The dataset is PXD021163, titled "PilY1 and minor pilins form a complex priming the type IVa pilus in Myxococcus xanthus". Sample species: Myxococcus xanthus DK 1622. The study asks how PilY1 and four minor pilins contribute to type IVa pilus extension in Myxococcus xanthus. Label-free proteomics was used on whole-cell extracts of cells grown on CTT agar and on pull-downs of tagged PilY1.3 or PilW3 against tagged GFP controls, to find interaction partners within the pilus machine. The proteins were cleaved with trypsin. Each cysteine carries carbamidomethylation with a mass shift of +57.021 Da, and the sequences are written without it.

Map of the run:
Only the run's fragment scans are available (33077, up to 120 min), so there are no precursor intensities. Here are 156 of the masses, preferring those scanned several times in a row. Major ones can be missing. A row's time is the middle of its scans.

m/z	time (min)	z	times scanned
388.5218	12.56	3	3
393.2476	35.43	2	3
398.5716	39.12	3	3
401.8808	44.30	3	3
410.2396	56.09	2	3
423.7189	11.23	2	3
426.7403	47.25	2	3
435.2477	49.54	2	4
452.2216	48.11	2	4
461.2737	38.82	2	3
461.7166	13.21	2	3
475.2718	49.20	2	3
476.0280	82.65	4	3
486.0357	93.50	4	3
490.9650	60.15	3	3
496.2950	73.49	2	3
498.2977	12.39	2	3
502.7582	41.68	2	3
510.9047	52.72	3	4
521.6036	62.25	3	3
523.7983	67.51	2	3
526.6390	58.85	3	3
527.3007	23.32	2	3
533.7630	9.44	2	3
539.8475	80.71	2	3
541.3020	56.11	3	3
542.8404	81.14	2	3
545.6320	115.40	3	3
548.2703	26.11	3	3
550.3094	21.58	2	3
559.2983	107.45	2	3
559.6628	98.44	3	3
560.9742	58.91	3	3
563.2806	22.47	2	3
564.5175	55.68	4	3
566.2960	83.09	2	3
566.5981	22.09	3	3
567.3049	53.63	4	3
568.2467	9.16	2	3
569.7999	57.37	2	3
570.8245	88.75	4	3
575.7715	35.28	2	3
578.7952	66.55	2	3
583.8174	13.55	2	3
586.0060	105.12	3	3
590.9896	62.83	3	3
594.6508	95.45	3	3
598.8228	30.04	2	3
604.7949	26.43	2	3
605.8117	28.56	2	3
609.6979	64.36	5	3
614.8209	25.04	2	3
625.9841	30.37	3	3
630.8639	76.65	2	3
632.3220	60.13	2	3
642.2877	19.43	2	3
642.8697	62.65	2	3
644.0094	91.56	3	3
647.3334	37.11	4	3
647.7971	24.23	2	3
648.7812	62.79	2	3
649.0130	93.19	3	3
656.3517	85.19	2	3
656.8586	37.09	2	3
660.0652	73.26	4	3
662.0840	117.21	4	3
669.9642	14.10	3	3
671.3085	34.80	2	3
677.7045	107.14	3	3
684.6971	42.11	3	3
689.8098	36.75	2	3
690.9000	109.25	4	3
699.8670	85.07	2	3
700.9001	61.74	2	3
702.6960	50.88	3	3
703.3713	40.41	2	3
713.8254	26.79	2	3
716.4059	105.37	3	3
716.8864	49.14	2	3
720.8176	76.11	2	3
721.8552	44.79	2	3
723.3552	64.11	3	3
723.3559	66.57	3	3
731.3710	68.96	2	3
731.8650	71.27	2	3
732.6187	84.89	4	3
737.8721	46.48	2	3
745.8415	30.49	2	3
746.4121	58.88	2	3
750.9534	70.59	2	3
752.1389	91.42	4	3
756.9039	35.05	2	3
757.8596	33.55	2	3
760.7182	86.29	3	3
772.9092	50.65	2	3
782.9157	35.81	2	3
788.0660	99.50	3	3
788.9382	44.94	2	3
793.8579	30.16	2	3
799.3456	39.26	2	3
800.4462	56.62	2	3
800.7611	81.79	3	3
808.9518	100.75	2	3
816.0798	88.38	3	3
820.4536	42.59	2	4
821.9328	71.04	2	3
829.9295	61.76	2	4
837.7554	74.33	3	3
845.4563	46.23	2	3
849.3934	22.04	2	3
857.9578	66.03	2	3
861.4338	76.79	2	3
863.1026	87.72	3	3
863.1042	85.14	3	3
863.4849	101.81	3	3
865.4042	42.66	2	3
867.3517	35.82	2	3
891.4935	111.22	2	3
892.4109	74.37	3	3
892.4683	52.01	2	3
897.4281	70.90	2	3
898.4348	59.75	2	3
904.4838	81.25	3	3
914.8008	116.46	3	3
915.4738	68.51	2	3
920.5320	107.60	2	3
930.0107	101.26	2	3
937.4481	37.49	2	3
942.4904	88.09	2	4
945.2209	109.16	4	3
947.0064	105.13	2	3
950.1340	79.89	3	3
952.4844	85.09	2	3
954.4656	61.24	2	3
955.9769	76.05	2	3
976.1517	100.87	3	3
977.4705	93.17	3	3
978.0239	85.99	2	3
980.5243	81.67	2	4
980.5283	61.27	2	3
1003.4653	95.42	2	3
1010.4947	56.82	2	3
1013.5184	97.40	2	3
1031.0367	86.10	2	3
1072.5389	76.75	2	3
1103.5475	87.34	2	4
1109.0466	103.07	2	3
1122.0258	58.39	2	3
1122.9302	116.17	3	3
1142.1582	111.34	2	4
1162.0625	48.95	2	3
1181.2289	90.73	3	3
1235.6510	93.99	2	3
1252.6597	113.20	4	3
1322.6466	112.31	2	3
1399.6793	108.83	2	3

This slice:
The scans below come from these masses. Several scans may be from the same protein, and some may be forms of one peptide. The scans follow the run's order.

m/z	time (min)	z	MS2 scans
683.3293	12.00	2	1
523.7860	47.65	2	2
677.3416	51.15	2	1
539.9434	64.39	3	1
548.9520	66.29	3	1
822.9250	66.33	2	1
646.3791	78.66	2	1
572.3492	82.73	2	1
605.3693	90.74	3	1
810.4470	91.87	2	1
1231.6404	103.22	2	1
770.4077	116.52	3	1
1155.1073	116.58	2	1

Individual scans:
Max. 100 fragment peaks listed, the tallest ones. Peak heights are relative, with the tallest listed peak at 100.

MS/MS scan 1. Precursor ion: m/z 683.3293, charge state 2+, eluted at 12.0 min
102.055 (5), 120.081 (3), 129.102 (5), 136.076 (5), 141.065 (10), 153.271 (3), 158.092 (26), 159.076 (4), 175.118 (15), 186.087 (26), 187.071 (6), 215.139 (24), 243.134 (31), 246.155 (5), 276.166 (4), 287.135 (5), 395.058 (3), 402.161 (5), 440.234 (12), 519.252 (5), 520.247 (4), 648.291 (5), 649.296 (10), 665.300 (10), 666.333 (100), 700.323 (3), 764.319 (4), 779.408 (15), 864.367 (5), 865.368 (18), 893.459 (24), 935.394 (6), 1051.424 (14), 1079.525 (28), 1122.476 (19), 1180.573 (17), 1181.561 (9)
Suggested sequence: NATGENLPEGHAR 0.99
Ion assignments:
| m/z | ion |
|---|---|
| 666.333 | y6 |
| 1079.525 | y10 |
| 158.092 | a2 |
| 186.087 | b2 |
| 893.459 | y8 |
| 1180.573 | y11 |
| 779.408 | y7 |
| 175.118 | y1 |
| 440.234 | y4 |
| 649.296 | y6-NH3 |
| 141.065 | TG-H2O internal |
| 187.071 | GE internal |
| 287.135 | b3 |
| 246.155 | y2 |
| 402.161 | TGEN internal |
| 102.055 | imm(E) |
| 159.076 | TG internal |
| 700.323 | b7 |

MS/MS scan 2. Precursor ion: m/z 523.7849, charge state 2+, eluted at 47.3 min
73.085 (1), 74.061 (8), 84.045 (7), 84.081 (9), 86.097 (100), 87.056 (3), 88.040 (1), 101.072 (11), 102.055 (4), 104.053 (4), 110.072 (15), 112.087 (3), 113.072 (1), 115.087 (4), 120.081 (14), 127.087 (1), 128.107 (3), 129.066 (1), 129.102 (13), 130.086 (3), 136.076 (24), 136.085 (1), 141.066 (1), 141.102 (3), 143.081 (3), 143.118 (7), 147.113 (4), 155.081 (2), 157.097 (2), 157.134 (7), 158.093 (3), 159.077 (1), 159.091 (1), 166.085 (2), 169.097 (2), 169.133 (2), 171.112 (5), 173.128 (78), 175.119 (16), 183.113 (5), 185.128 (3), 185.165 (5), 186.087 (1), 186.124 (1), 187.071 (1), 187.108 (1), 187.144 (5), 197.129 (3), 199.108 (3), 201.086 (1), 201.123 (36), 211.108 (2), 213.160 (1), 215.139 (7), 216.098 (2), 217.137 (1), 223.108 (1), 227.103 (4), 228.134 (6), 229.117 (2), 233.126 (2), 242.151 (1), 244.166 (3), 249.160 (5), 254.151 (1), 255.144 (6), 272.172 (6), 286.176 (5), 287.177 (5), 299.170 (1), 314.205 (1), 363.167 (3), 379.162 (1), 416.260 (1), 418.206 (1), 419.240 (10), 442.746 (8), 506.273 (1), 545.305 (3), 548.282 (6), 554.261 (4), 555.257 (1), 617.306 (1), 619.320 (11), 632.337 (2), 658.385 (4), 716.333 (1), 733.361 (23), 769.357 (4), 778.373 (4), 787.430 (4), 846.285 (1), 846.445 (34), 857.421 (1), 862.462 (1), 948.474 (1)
Suggested sequence: TVLNAEFPR 0.99
Ion assignments:
| m/z | ion |
|---|---|
| 86.097 | imm(L/I) |
| 173.128 | a2 |
| 201.123 | b2 |
| 846.445 | y7 |
| 733.361 | y6 |
| 175.119 | y1 |
| 120.081 | imm(F) |
| 619.320 | y5 |
| 419.240 | y3 |
| 74.061 | a1 |
| 84.045 | imm(E-H2O) |
| 228.134 | LN internal |
| 548.282 | y4 |
| 272.172 | y2 |
| 255.144 | y2-NH3 |
| 185.165 | VL-CO internal |
| 183.113 | b2-H2O |
| 102.055 | imm(E) |
| 158.093 | y1-NH3 |
| 112.087 | imm(R-NH3) |
| 87.056 | imm(N) |
| 716.333 | y6-NH3 |
| 213.160 | VL internal |
| 186.087 | NA internal |
| 299.170 | LNA internal |
| 201.086 | AE internal |
| 314.205 | b3 |

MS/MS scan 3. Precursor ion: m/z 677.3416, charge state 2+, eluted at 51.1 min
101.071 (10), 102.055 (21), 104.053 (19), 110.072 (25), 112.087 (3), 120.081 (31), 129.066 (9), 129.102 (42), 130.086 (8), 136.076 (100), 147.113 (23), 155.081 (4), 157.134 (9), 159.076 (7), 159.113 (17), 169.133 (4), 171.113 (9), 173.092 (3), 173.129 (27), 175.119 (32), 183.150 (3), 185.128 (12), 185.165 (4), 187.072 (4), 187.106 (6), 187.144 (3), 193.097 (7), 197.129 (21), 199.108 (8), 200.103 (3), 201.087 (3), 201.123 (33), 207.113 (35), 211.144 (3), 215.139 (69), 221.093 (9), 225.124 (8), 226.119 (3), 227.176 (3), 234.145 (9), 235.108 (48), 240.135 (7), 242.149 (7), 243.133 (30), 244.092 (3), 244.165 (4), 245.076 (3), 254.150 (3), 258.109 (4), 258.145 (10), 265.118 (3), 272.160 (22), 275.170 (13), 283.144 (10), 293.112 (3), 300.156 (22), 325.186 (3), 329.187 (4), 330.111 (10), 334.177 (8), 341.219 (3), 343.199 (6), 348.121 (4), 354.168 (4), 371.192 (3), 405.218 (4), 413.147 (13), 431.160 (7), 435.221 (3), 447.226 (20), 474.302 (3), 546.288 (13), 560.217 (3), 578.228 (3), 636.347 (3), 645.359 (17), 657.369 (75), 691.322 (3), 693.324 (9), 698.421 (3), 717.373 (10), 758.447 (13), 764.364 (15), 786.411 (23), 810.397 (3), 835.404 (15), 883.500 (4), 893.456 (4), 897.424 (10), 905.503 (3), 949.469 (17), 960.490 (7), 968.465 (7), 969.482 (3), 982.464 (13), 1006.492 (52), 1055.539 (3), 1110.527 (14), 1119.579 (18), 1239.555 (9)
Suggested sequence: YALGYEPLSANR 0.90
Ion assignments:
| m/z | ion |
|---|---|
| 136.076 | imm(Y) |
| 657.369 | y6 |
| 1006.492 | y9 |
| 235.108 | b2 |
| 207.113 | a2 |
| 175.119 | y1 |
| 786.411 | y7 |
| 272.160 | LSA internal |
| 102.055 | imm(E) |
| 447.226 | y4 |
| 1119.579 | y10 |
| 949.469 | y8 |
| 334.177 | LGY internal |
| 242.149 | ALG internal |
| 329.187 | y6++ |
| 405.218 | b4 |
| 254.150 | LSA-H2O internal |
| 112.087 | imm(R-NH3) |
Probable second peptide in the scan: EAM[Oxidation]TFIVVGDQK/2 at m/z 677.34, with y1 147.113, b2 201.087, y2 275.170, b3 348.121, y5 546.288, y6 645.359, y8 905.503

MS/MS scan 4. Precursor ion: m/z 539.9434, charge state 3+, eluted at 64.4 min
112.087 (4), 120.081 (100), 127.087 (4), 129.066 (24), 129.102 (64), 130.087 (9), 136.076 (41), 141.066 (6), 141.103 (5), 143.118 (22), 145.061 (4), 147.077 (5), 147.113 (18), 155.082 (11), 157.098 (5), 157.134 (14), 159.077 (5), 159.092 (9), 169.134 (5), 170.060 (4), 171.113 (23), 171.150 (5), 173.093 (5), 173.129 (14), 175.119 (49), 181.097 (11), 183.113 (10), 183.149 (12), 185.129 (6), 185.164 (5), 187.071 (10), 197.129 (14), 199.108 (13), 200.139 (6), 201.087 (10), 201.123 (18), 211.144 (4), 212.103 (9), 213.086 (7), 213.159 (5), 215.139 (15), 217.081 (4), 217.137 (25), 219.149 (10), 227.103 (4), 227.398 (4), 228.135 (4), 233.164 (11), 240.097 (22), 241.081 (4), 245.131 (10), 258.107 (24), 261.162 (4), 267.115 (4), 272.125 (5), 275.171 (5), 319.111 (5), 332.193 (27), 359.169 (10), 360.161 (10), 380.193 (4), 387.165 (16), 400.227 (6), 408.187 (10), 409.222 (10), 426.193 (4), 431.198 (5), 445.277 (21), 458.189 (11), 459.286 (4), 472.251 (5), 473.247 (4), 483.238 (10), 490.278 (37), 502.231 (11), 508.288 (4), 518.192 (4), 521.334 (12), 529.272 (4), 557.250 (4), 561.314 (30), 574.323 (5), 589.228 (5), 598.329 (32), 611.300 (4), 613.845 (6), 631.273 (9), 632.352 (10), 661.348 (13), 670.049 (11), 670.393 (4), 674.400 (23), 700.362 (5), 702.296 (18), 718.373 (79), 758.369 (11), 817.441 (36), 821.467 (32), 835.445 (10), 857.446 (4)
Suggested sequence: MIDAAEAVVGSEIGGAK 0.99
Ion assignments:
| m/z | ion |
|---|---|
| 718.373 | y8 |
| 129.102 | y1-H2O |
| 817.441 | y9 |
| 332.193 | y4 |
| 217.137 | a2 |
| 258.107 | DAA internal |
| 445.277 | y5 |
| 147.113 | y1 |
| 201.123 | y2-NH3 |
| 661.348 | y7 |
| 502.231 | b5 |
| 360.161 | b3 |
| 245.131 | b2 |
| 409.222 | y9++ |
| 631.273 | b6 |
| 130.087 | y1-NH3 |
| 200.139 | y2-H2O |
| 431.198 | b4 |
| 700.362 | y8-H2O |
| 574.323 | y6 |
| 272.125 | AAE internal |
| 275.171 | y3 |
| 228.135 | IGG internal |

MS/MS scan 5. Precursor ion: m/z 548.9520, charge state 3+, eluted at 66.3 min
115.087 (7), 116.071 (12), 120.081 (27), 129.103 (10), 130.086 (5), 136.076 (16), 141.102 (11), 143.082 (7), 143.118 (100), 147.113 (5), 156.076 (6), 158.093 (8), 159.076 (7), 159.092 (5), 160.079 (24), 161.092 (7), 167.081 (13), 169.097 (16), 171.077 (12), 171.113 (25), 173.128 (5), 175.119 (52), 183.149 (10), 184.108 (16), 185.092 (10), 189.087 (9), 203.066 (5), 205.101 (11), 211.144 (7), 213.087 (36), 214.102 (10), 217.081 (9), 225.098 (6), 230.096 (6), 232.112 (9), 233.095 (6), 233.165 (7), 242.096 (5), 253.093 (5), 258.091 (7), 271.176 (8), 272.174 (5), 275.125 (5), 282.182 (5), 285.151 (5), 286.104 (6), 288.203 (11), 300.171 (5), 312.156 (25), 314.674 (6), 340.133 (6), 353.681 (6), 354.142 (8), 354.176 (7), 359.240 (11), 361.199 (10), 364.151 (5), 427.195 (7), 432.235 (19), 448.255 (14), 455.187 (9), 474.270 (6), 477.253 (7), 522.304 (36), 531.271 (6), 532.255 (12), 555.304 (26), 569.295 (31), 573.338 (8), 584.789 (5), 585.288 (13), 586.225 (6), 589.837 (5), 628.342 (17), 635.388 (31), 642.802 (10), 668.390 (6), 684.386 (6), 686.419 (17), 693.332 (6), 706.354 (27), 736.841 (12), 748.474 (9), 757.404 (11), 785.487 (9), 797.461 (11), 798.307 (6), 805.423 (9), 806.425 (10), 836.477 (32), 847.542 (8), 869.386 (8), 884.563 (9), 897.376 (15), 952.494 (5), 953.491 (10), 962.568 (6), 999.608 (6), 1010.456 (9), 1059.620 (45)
Suggested sequence: MTTDHPDVIIYALR 0.99
Ion assignments:
| m/z | ion |
|---|---|
| 175.119 | y1 |
| 1059.620 | y9 |
| 522.304 | y4 |
| 635.388 | y5 |
| 312.156 | PDV internal |
| 136.076 | imm(Y) |
| 897.376 | b8 |
| 359.240 | y3 |
| 757.404 | y13++ |
| 205.101 | a2 |
| 288.203 | y2 |
| 748.474 | y6 |
| 1010.456 | b9 |
| 455.187 | TTDH internal |
| 158.093 | y1-NH3 |
| 847.542 | y7 |
| 271.176 | y2-NH3 |
| 869.386 | a8 |
| 354.142 | TDH internal |
| 798.307 | b7 |
| 962.568 | y8 |
| 233.095 | b2 |
| 586.225 | b5 |
| 589.837 | y10-H2O++ |

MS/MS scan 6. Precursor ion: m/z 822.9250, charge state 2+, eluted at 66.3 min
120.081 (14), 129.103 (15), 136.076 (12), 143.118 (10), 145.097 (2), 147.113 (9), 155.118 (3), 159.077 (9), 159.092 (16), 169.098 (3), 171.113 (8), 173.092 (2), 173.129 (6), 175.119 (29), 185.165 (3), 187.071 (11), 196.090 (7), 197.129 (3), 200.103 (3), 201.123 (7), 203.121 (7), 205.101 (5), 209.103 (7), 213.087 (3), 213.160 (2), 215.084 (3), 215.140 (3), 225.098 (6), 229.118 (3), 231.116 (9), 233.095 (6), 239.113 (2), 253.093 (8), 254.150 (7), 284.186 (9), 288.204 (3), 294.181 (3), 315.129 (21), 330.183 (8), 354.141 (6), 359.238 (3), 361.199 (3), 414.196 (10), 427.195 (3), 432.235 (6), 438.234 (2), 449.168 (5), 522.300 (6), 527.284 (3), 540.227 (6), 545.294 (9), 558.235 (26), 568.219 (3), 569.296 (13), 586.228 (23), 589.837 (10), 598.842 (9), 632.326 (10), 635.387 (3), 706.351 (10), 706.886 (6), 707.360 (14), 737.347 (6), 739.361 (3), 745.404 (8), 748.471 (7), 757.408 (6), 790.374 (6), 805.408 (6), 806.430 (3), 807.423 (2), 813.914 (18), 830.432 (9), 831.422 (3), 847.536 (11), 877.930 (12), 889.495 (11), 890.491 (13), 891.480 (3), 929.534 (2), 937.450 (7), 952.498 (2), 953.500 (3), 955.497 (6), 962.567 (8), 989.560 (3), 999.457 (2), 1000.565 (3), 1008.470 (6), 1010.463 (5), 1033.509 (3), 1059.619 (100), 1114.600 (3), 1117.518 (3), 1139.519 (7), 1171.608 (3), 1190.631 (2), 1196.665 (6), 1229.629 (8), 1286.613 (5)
Same neutral mass as scan 5, in a different charge state and at about the same time. Shared peaks include scan 5's y3, y4, y5, y6, y7, y8, y9 and y13++.
Suggested sequence: MTTDHPDVIIYALR 0.99
Ion assignments:
| m/z | ion |
|---|---|
| 1059.619 | y9 |
| 175.119 | y1 |
| 558.235 | a5 |
| 586.228 | b5 |
| 813.914 | precursor-H2O++ |
| 136.076 | imm(Y) |
| 847.536 | y7 |
| 589.837 | y10-H2O++ |
| 598.842 | y10++ |
| 962.567 | y8 |
| 748.471 | y6 |
| 706.886 | y12++ |
| 1196.665 | y10 |
| 233.095 | b2 |
| 757.408 | y13++ |
| 522.300 | y4 |
| 354.141 | TDH internal |
| 1286.613 | b11 |
| 205.101 | a2 |
| 1010.463 | b9 |
| 449.168 | b4 |
| 635.387 | y5 |
| 215.084 | b2-H2O |
| 288.204 | y2 |
| 359.238 | y3 |
| 568.219 | b5-H2O |

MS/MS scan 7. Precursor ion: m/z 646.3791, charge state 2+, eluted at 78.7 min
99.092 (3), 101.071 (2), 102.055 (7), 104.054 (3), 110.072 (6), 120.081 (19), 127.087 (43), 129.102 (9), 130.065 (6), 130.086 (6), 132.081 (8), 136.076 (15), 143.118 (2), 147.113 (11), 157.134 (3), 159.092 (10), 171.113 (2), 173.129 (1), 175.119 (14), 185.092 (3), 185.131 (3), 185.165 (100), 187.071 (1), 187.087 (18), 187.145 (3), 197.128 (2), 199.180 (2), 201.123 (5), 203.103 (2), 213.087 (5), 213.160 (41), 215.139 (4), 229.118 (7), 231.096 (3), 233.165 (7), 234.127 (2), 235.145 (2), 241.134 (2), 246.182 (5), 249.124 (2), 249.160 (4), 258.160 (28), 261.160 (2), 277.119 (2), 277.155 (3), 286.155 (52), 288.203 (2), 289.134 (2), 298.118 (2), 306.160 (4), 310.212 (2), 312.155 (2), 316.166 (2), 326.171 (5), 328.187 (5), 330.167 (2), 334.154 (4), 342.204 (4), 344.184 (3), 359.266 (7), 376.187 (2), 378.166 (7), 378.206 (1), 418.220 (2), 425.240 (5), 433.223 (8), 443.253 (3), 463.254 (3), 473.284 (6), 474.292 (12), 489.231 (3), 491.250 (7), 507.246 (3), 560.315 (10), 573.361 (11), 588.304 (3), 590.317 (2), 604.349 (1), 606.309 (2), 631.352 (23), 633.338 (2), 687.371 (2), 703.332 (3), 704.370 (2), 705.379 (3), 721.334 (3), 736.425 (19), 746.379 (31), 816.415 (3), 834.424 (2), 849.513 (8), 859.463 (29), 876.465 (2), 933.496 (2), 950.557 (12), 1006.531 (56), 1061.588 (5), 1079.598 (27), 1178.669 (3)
Suggested sequence: LVETLYVDLVK 0.99
Ion assignments:
| m/z | ion |
|---|---|
| 185.165 | a2 |
| 213.160 | b2 |
| 1079.598 | y9 |
| 736.425 | y6 |
| 136.076 | imm(Y) |
| 950.557 | y8 |
| 474.292 | y4 |
| 573.361 | y5 |
| 147.113 | y1 |
| 129.102 | y1-H2O |
| 849.513 | y7 |
| 102.055 | imm(E) |
| 491.250 | LYVD internal |
| 359.266 | y3 |
| 378.166 | YVD internal |
| 130.086 | y1-NH3 |
| 1061.588 | y9-H2O |
| 328.187 | VDL internal |
| 326.171 | ETL-H2O internal |
| 425.240 | b4-H2O |
| 246.182 | y2 |
| 342.204 | b3 |
| 443.253 | b4 |
| 344.184 | ETL internal |
| 1178.669 | y10 |
| 507.246 | ETLY internal |
| 312.155 | VET-H2O internal |
| 330.167 | VET internal |
| 933.496 | b8 |
| 378.206 | TLY internal |
Probable second peptide in the scan: VWFLDASGQIR/2 at m/z 646.34, with y1 175.119, b2 286.155, y2 288.203, b3 433.223, y4 473.284, y5 560.315, y6 631.352, y7 746.379, y8 859.463, y9 1006.531

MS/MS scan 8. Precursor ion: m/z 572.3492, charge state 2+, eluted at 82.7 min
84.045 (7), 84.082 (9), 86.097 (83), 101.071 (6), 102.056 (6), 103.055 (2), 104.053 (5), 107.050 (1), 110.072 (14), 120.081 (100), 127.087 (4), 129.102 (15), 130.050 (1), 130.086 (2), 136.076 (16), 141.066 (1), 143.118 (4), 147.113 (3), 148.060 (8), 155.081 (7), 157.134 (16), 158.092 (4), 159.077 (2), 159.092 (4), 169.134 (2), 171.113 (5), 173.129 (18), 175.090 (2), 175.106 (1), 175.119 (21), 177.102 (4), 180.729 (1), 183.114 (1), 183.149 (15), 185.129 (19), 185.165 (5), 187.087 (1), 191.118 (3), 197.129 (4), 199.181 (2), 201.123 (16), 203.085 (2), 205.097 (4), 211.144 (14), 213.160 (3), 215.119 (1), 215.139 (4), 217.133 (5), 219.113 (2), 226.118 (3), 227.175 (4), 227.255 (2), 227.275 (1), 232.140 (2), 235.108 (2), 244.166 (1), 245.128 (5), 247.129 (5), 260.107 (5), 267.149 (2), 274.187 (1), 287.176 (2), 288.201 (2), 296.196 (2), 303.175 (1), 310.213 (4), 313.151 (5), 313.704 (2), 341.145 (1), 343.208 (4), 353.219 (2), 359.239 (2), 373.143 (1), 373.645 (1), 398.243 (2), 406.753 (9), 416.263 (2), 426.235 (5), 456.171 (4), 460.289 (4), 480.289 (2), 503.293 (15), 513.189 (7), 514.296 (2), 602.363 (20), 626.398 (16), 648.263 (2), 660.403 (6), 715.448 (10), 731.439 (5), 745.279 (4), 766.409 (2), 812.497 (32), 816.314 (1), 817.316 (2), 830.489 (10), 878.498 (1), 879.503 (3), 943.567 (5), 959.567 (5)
Suggested sequence: ALFPLVSAAVR 0.99
Ion assignments:
| m/z | ion |
|---|---|
| 120.081 | imm(F) |
| 86.097 | imm(L/I) |
| 812.497 | y8 |
| 175.119 | y1 |
| 602.363 | y6 |
| 185.129 | b2 |
| 157.134 | a2 |
| 503.293 | y5 |
| 183.149 | PL-CO internal |
| 211.144 | PL internal |
| 715.448 | y7 |
| 406.753 | y8++ |
| 217.133 | FP-CO internal |
| 245.128 | FP internal |
| 185.165 | LV-CO internal |
| 959.567 | y9 |
| 171.113 | AV internal |
| 158.092 | y1-NH3 |
| 143.118 | AV-CO internal |
| 310.213 | PLV internal |
| 213.160 | LV internal |
| 398.243 | y8-NH3++ |
| 480.289 | y9++ |
| 159.077 | SA internal |
| 416.263 | y4 |
| 274.187 | y2 |
| 141.066 | SA-H2O internal |

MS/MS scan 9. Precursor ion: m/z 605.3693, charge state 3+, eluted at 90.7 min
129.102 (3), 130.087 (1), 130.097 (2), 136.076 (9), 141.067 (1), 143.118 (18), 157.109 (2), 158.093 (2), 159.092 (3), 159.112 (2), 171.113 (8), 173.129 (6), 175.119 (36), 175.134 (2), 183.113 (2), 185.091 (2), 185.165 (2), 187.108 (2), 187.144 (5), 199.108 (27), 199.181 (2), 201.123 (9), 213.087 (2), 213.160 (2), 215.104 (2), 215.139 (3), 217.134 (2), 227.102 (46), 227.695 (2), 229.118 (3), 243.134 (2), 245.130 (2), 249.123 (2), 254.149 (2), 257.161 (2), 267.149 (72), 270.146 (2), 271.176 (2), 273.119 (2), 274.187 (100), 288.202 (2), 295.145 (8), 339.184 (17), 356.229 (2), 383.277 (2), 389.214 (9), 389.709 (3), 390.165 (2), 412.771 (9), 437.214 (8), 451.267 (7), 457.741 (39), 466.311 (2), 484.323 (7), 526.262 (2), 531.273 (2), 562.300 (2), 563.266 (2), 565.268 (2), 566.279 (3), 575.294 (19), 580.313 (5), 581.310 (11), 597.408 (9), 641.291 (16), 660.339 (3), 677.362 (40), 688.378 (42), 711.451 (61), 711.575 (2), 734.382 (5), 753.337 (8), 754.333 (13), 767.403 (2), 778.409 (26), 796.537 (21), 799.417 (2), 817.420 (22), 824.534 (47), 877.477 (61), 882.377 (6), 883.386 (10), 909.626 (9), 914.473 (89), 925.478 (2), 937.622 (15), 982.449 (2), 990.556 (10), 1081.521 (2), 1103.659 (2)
Suggested sequence: RIITLNLIVTPEYLR 0.99
Ion assignments:
| m/z | ion |
|---|---|
| 877.477 | y7 |
| 711.451 | b6 |
| 824.534 | b7 |
| 677.362 | y5 |
| 175.119 | y1 |
| 778.409 | y6 |
| 796.537 | a7 |
| 339.184 | y5++ |
| 937.622 | b8 |
| 990.556 | y8 |
| 136.076 | imm(Y) |
| 909.626 | a8 |
| 597.408 | b5 |
| 412.771 | b7++ |
| 484.323 | b4 |
| 451.267 | y3 |
| 580.313 | y4 |
| 660.339 | y5-NH3 |
| 389.709 | y6++ |
| 356.229 | b6++ |
| 390.165 | PEY internal |
| 158.093 | y1-NH3 |
| 383.277 | b3 |
| 288.202 | y2 |
| 562.300 | y4-H2O |
| 466.311 | b4-H2O |
| 157.109 | y1-H2O |
| 271.176 | y2-NH3 |
Probable second peptide in the scan: GLETTLDVVEGMQFDR/3 at m/z 603.96, with b2 171.113, y3 437.214, y4 565.268, y6 753.337, y7 882.377

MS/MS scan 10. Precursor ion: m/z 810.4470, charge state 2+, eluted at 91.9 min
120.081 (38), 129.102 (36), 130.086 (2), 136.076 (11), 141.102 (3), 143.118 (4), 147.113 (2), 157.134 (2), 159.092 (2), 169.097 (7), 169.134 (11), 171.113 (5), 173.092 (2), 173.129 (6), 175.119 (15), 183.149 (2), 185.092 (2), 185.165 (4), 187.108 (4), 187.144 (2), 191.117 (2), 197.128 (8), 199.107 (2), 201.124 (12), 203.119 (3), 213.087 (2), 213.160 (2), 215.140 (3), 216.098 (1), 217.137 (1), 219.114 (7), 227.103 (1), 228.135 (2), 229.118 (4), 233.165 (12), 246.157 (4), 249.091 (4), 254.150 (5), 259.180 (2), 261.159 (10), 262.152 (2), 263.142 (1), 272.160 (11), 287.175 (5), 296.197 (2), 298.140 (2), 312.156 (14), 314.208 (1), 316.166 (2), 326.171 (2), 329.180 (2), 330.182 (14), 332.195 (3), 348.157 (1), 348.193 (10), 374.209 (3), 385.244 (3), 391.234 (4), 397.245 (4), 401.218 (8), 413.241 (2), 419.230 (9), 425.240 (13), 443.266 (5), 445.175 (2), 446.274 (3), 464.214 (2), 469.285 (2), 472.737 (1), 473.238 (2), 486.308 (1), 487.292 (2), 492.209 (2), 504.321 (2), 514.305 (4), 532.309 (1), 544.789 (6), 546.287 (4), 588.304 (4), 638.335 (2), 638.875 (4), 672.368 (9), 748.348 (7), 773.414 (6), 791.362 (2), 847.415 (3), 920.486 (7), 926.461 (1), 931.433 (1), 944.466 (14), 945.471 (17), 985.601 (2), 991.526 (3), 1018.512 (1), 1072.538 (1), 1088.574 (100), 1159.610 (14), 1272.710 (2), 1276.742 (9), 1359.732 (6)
Suggested sequence: FLSLAPAFTPELASR 0.99
Ion assignments:
| m/z | ion |
|---|---|
| 1088.574 | y10 |
| 120.081 | imm(F) |
| 175.119 | y1 |
| 1159.610 | y11 |
| 330.182 | b3-H2O |
| 233.165 | a2 |
| 201.124 | LS internal |
| 272.160 | SLA internal |
| 348.193 | b3 |
| 261.159 | b2 |
| 672.368 | y6 |
| 169.097 | AP internal |
| 920.486 | y8 |
| 219.114 | AF internal |
| 544.789 | y10++ |
| 173.129 | LS-CO internal |
| 773.414 | y7 |
| 1359.732 | y13 |
| 254.150 | SLA-H2O internal |
| 171.113 | TP-CO internal |
| 443.266 | b4-H2O |
| 514.305 | b5-H2O |
| 141.102 | AP-CO internal |
| 385.244 | LSLA internal |
| 446.274 | y4 |
| 991.526 | y9 |
| 296.197 | LSL-H2O internal |
| 504.321 | a5 |
| 316.166 | y3-NH3 |
| 199.107 | TP internal |
| 1272.710 | y12 |
| 191.117 | AF-CO internal |
| 262.152 | y2 |
| 532.309 | b5 |
| 227.103 | PE internal |
| 314.208 | LSL internal |

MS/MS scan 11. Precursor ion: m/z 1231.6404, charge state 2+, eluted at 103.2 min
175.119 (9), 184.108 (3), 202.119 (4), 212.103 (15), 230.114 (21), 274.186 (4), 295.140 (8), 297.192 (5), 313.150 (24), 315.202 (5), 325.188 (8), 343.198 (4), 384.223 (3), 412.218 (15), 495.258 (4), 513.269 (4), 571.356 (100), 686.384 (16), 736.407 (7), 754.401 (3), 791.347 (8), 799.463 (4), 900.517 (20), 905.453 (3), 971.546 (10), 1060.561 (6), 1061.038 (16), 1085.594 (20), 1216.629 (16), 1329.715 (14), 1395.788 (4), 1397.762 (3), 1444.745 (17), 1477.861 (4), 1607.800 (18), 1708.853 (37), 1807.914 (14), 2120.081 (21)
Suggested sequence: AGTLPSQVTYDLMNATLDPTVVR 0.90
Ion assignments:
| m/z | ion |
|---|---|
| 571.356 | y5 |
| 1708.853 | y15 |
| 313.150 | PSQ internal |
| 230.114 | b3 |
| 2120.081 | y19 |
| 900.517 | y8 |
| 1085.594 | y10 |
| 1607.800 | y14 |
| 1444.745 | y13 |
| 1216.629 | y11 |
| 686.384 | y6 |
| 412.218 | PSQV internal |
| 212.103 | b3-H2O |
| 1329.715 | y12 |
| 1807.914 | y16 |
| 971.546 | y9 |
| 175.119 | y1 |
| 325.188 | b4-H2O |
| 295.140 | PSQ-H2O internal |
| 736.407 | b8-H2O |
| 315.202 | a4 |
| 513.269 | PSQVT internal |
| 343.198 | b4 |
| 799.463 | y7 |
| 202.119 | a3 |
| 274.186 | y2 |
| 754.401 | b8 |

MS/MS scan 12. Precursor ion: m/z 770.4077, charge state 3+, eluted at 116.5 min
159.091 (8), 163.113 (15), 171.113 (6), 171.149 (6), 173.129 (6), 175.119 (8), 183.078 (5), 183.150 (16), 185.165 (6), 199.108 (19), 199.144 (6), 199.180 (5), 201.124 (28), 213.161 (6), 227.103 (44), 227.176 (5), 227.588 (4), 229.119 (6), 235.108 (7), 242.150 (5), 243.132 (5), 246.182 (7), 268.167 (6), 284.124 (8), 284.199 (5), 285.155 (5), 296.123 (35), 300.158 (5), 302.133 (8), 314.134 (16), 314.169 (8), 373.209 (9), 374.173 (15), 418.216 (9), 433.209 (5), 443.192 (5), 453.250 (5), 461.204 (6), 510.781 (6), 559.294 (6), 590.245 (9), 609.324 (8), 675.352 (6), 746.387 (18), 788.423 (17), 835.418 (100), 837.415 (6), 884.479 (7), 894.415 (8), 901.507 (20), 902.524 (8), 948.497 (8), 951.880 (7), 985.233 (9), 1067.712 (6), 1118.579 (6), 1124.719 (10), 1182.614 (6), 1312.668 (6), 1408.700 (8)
Suggested sequence: LGVQNYLLPESFLPEFSEVK 0.90
Ion assignments:
| m/z | ion |
|---|---|
| 835.418 | y7 |
| 296.123 | PES-H2O internal |
| 901.507 | b8 |
| 788.423 | b7 |
| 314.134 | PES internal |
| 374.173 | PEF internal |
| 590.245 | PEFSE internal |
| 418.216 | y7++ |
| 948.497 | y8 |
| 609.324 | y5 |
| 1408.700 | y12 |
| 246.182 | y2 |
| 884.479 | b8-NH3 |
| 171.113 | b2 |
| 1182.614 | y10 |
| 675.352 | b6 |
| 461.204 | PESF internal |
| 285.155 | GVQ internal |

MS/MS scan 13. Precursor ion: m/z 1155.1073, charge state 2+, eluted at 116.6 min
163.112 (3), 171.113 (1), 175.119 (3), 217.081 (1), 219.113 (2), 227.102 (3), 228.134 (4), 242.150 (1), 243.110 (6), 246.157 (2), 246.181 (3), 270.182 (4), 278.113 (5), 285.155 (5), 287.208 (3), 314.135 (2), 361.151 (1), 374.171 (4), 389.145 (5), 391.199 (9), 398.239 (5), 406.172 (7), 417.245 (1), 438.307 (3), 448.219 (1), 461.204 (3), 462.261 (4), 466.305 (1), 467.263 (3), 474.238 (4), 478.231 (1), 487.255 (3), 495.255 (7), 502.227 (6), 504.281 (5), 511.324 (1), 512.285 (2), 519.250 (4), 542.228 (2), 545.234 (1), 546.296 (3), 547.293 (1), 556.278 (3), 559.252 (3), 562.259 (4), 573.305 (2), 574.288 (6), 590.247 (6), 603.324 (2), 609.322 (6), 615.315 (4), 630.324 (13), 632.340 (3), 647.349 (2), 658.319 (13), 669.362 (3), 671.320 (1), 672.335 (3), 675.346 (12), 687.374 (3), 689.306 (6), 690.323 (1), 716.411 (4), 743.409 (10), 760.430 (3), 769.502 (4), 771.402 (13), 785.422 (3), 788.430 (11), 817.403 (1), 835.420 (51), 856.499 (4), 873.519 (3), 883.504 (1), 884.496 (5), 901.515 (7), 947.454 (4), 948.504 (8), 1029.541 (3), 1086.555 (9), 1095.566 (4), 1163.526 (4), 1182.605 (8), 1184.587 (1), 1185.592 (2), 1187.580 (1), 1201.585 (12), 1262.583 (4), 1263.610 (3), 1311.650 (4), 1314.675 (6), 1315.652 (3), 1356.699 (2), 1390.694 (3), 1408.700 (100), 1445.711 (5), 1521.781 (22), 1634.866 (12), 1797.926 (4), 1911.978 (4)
Same neutral mass as scan 12, at another charge and at about the same time. Recurring here: scan 12's b7, b8, y2, y5, y7, y8, y10 and y12.
Suggested sequence: LGVQNYLLPESFLPEFSEVK 0.99
Ion assignments:
| m/z | ion |
|---|---|
| 1408.700 | y12 |
| 835.420 | y7 |
| 1521.781 | y13 |
| 658.319 | b6-NH3 |
| 771.402 | b7-NH3 |
| 1634.866 | y14 |
| 675.346 | b6 |
| 788.430 | b7 |
| 391.199 | NYL internal |
| 948.504 | y8 |
| 1182.605 | y10 |
| 495.255 | b5-NH3 |
| 406.172 | QNY internal |
| 901.515 | b8 |
| 590.247 | PEFSE internal |
| 609.322 | y5 |
| 574.288 | PESFL internal |
| 243.110 | QN internal |
| 278.113 | NY internal |
| 884.496 | b8-NH3 |
| 504.281 | NYLL internal |
| 398.239 | b4 |
| 285.155 | GVQ internal |
| 374.171 | PEF internal |
| 462.261 | y4 |
| 228.134 | VQ internal |
| 1797.926 | y15 |
| 1095.566 | y9 |
| 1911.978 | y16 |
| 270.182 | b3 |
| 1311.650 | y11 |
| 227.102 | PE internal |
| 1390.694 | y12-H2O |
| 487.255 | FLPE internal |
| 461.204 | PESF internal |
| 246.181 | y2 |
| 760.430 | a7 |
| 873.519 | a8 |
| 512.285 | b5 |
| 314.135 | PES internal |
| 647.349 | a6 |
| 817.403 | y7-H2O |
| 217.081 | ES internal |
| 883.504 | b8-H2O |
| 171.113 | b2 |

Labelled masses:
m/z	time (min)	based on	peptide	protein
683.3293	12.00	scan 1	NATGENLPEGHAR	Uncharacterized protein (Q1DD65)
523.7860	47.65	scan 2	TVLNAEFPR	Phosphoribosyltransferase domain-containing protein (Q1D298)
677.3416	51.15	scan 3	YALGYEPLSANR	Radical SAM domain protein (Q1D3K5)
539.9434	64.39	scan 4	MIDAAEAVVGSEIGGAK	Phosphoribosyltransferase domain-containing protein (Q1D298)
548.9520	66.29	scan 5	MTTDHPDVIIYALR	Phosphoribosyltransferase domain-containing protein (Q1D298)
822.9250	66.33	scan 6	MTTDHPDVIIYALR	Phosphoribosyltransferase domain-containing protein (Q1D298)
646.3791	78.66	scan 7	LVETLYVDLVK	Phosphoribosyltransferase domain-containing protein (Q1D298)
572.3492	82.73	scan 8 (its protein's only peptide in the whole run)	ALFPLVSAAVR	ODP domain-containing protein (Q1DBE1) (rests on one peptide)
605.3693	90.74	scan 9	RIITLNLIVTPEYLR	Phosphoribosyltransferase domain-containing protein (Q1D298)
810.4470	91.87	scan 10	FLSLAPAFTPELASR	Radical SAM domain protein (Q1D3K5)
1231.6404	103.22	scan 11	AGTLPSQVTYDLMNATLDPTVVR	Phosphoribosyltransferase domain-containing protein (Q1D298)
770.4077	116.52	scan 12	LGVQNYLLPESFLPEFSEVK	Uncharacterized protein (Q1DD65)
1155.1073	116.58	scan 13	LGVQNYLLPESFLPEFSEVK	Uncharacterized protein (Q1DD65)

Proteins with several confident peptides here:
- Scans 1, 12 and 13: 2 peptides of Uncharacterized protein (MXAN_1148, Q1DD65). These scans cover residues 171-190 and 205-217 of its 370 residues.
- Scans 2, 4, 5, 6, 7, 9 and 11: 6 peptides of Phosphoribosyltransferase domain-containing protein (MXAN_5071, Q1D298). These scans cover residues 52-71, 108-130, 139-155, 195-209 and 211-224 of its 271 residues.
- Scans 3 and 10: 2 peptides of Radical SAM domain protein (MXAN_4600, Q1D3K5). These scans cover residues 444-455 and 620-634 of its 675 residues.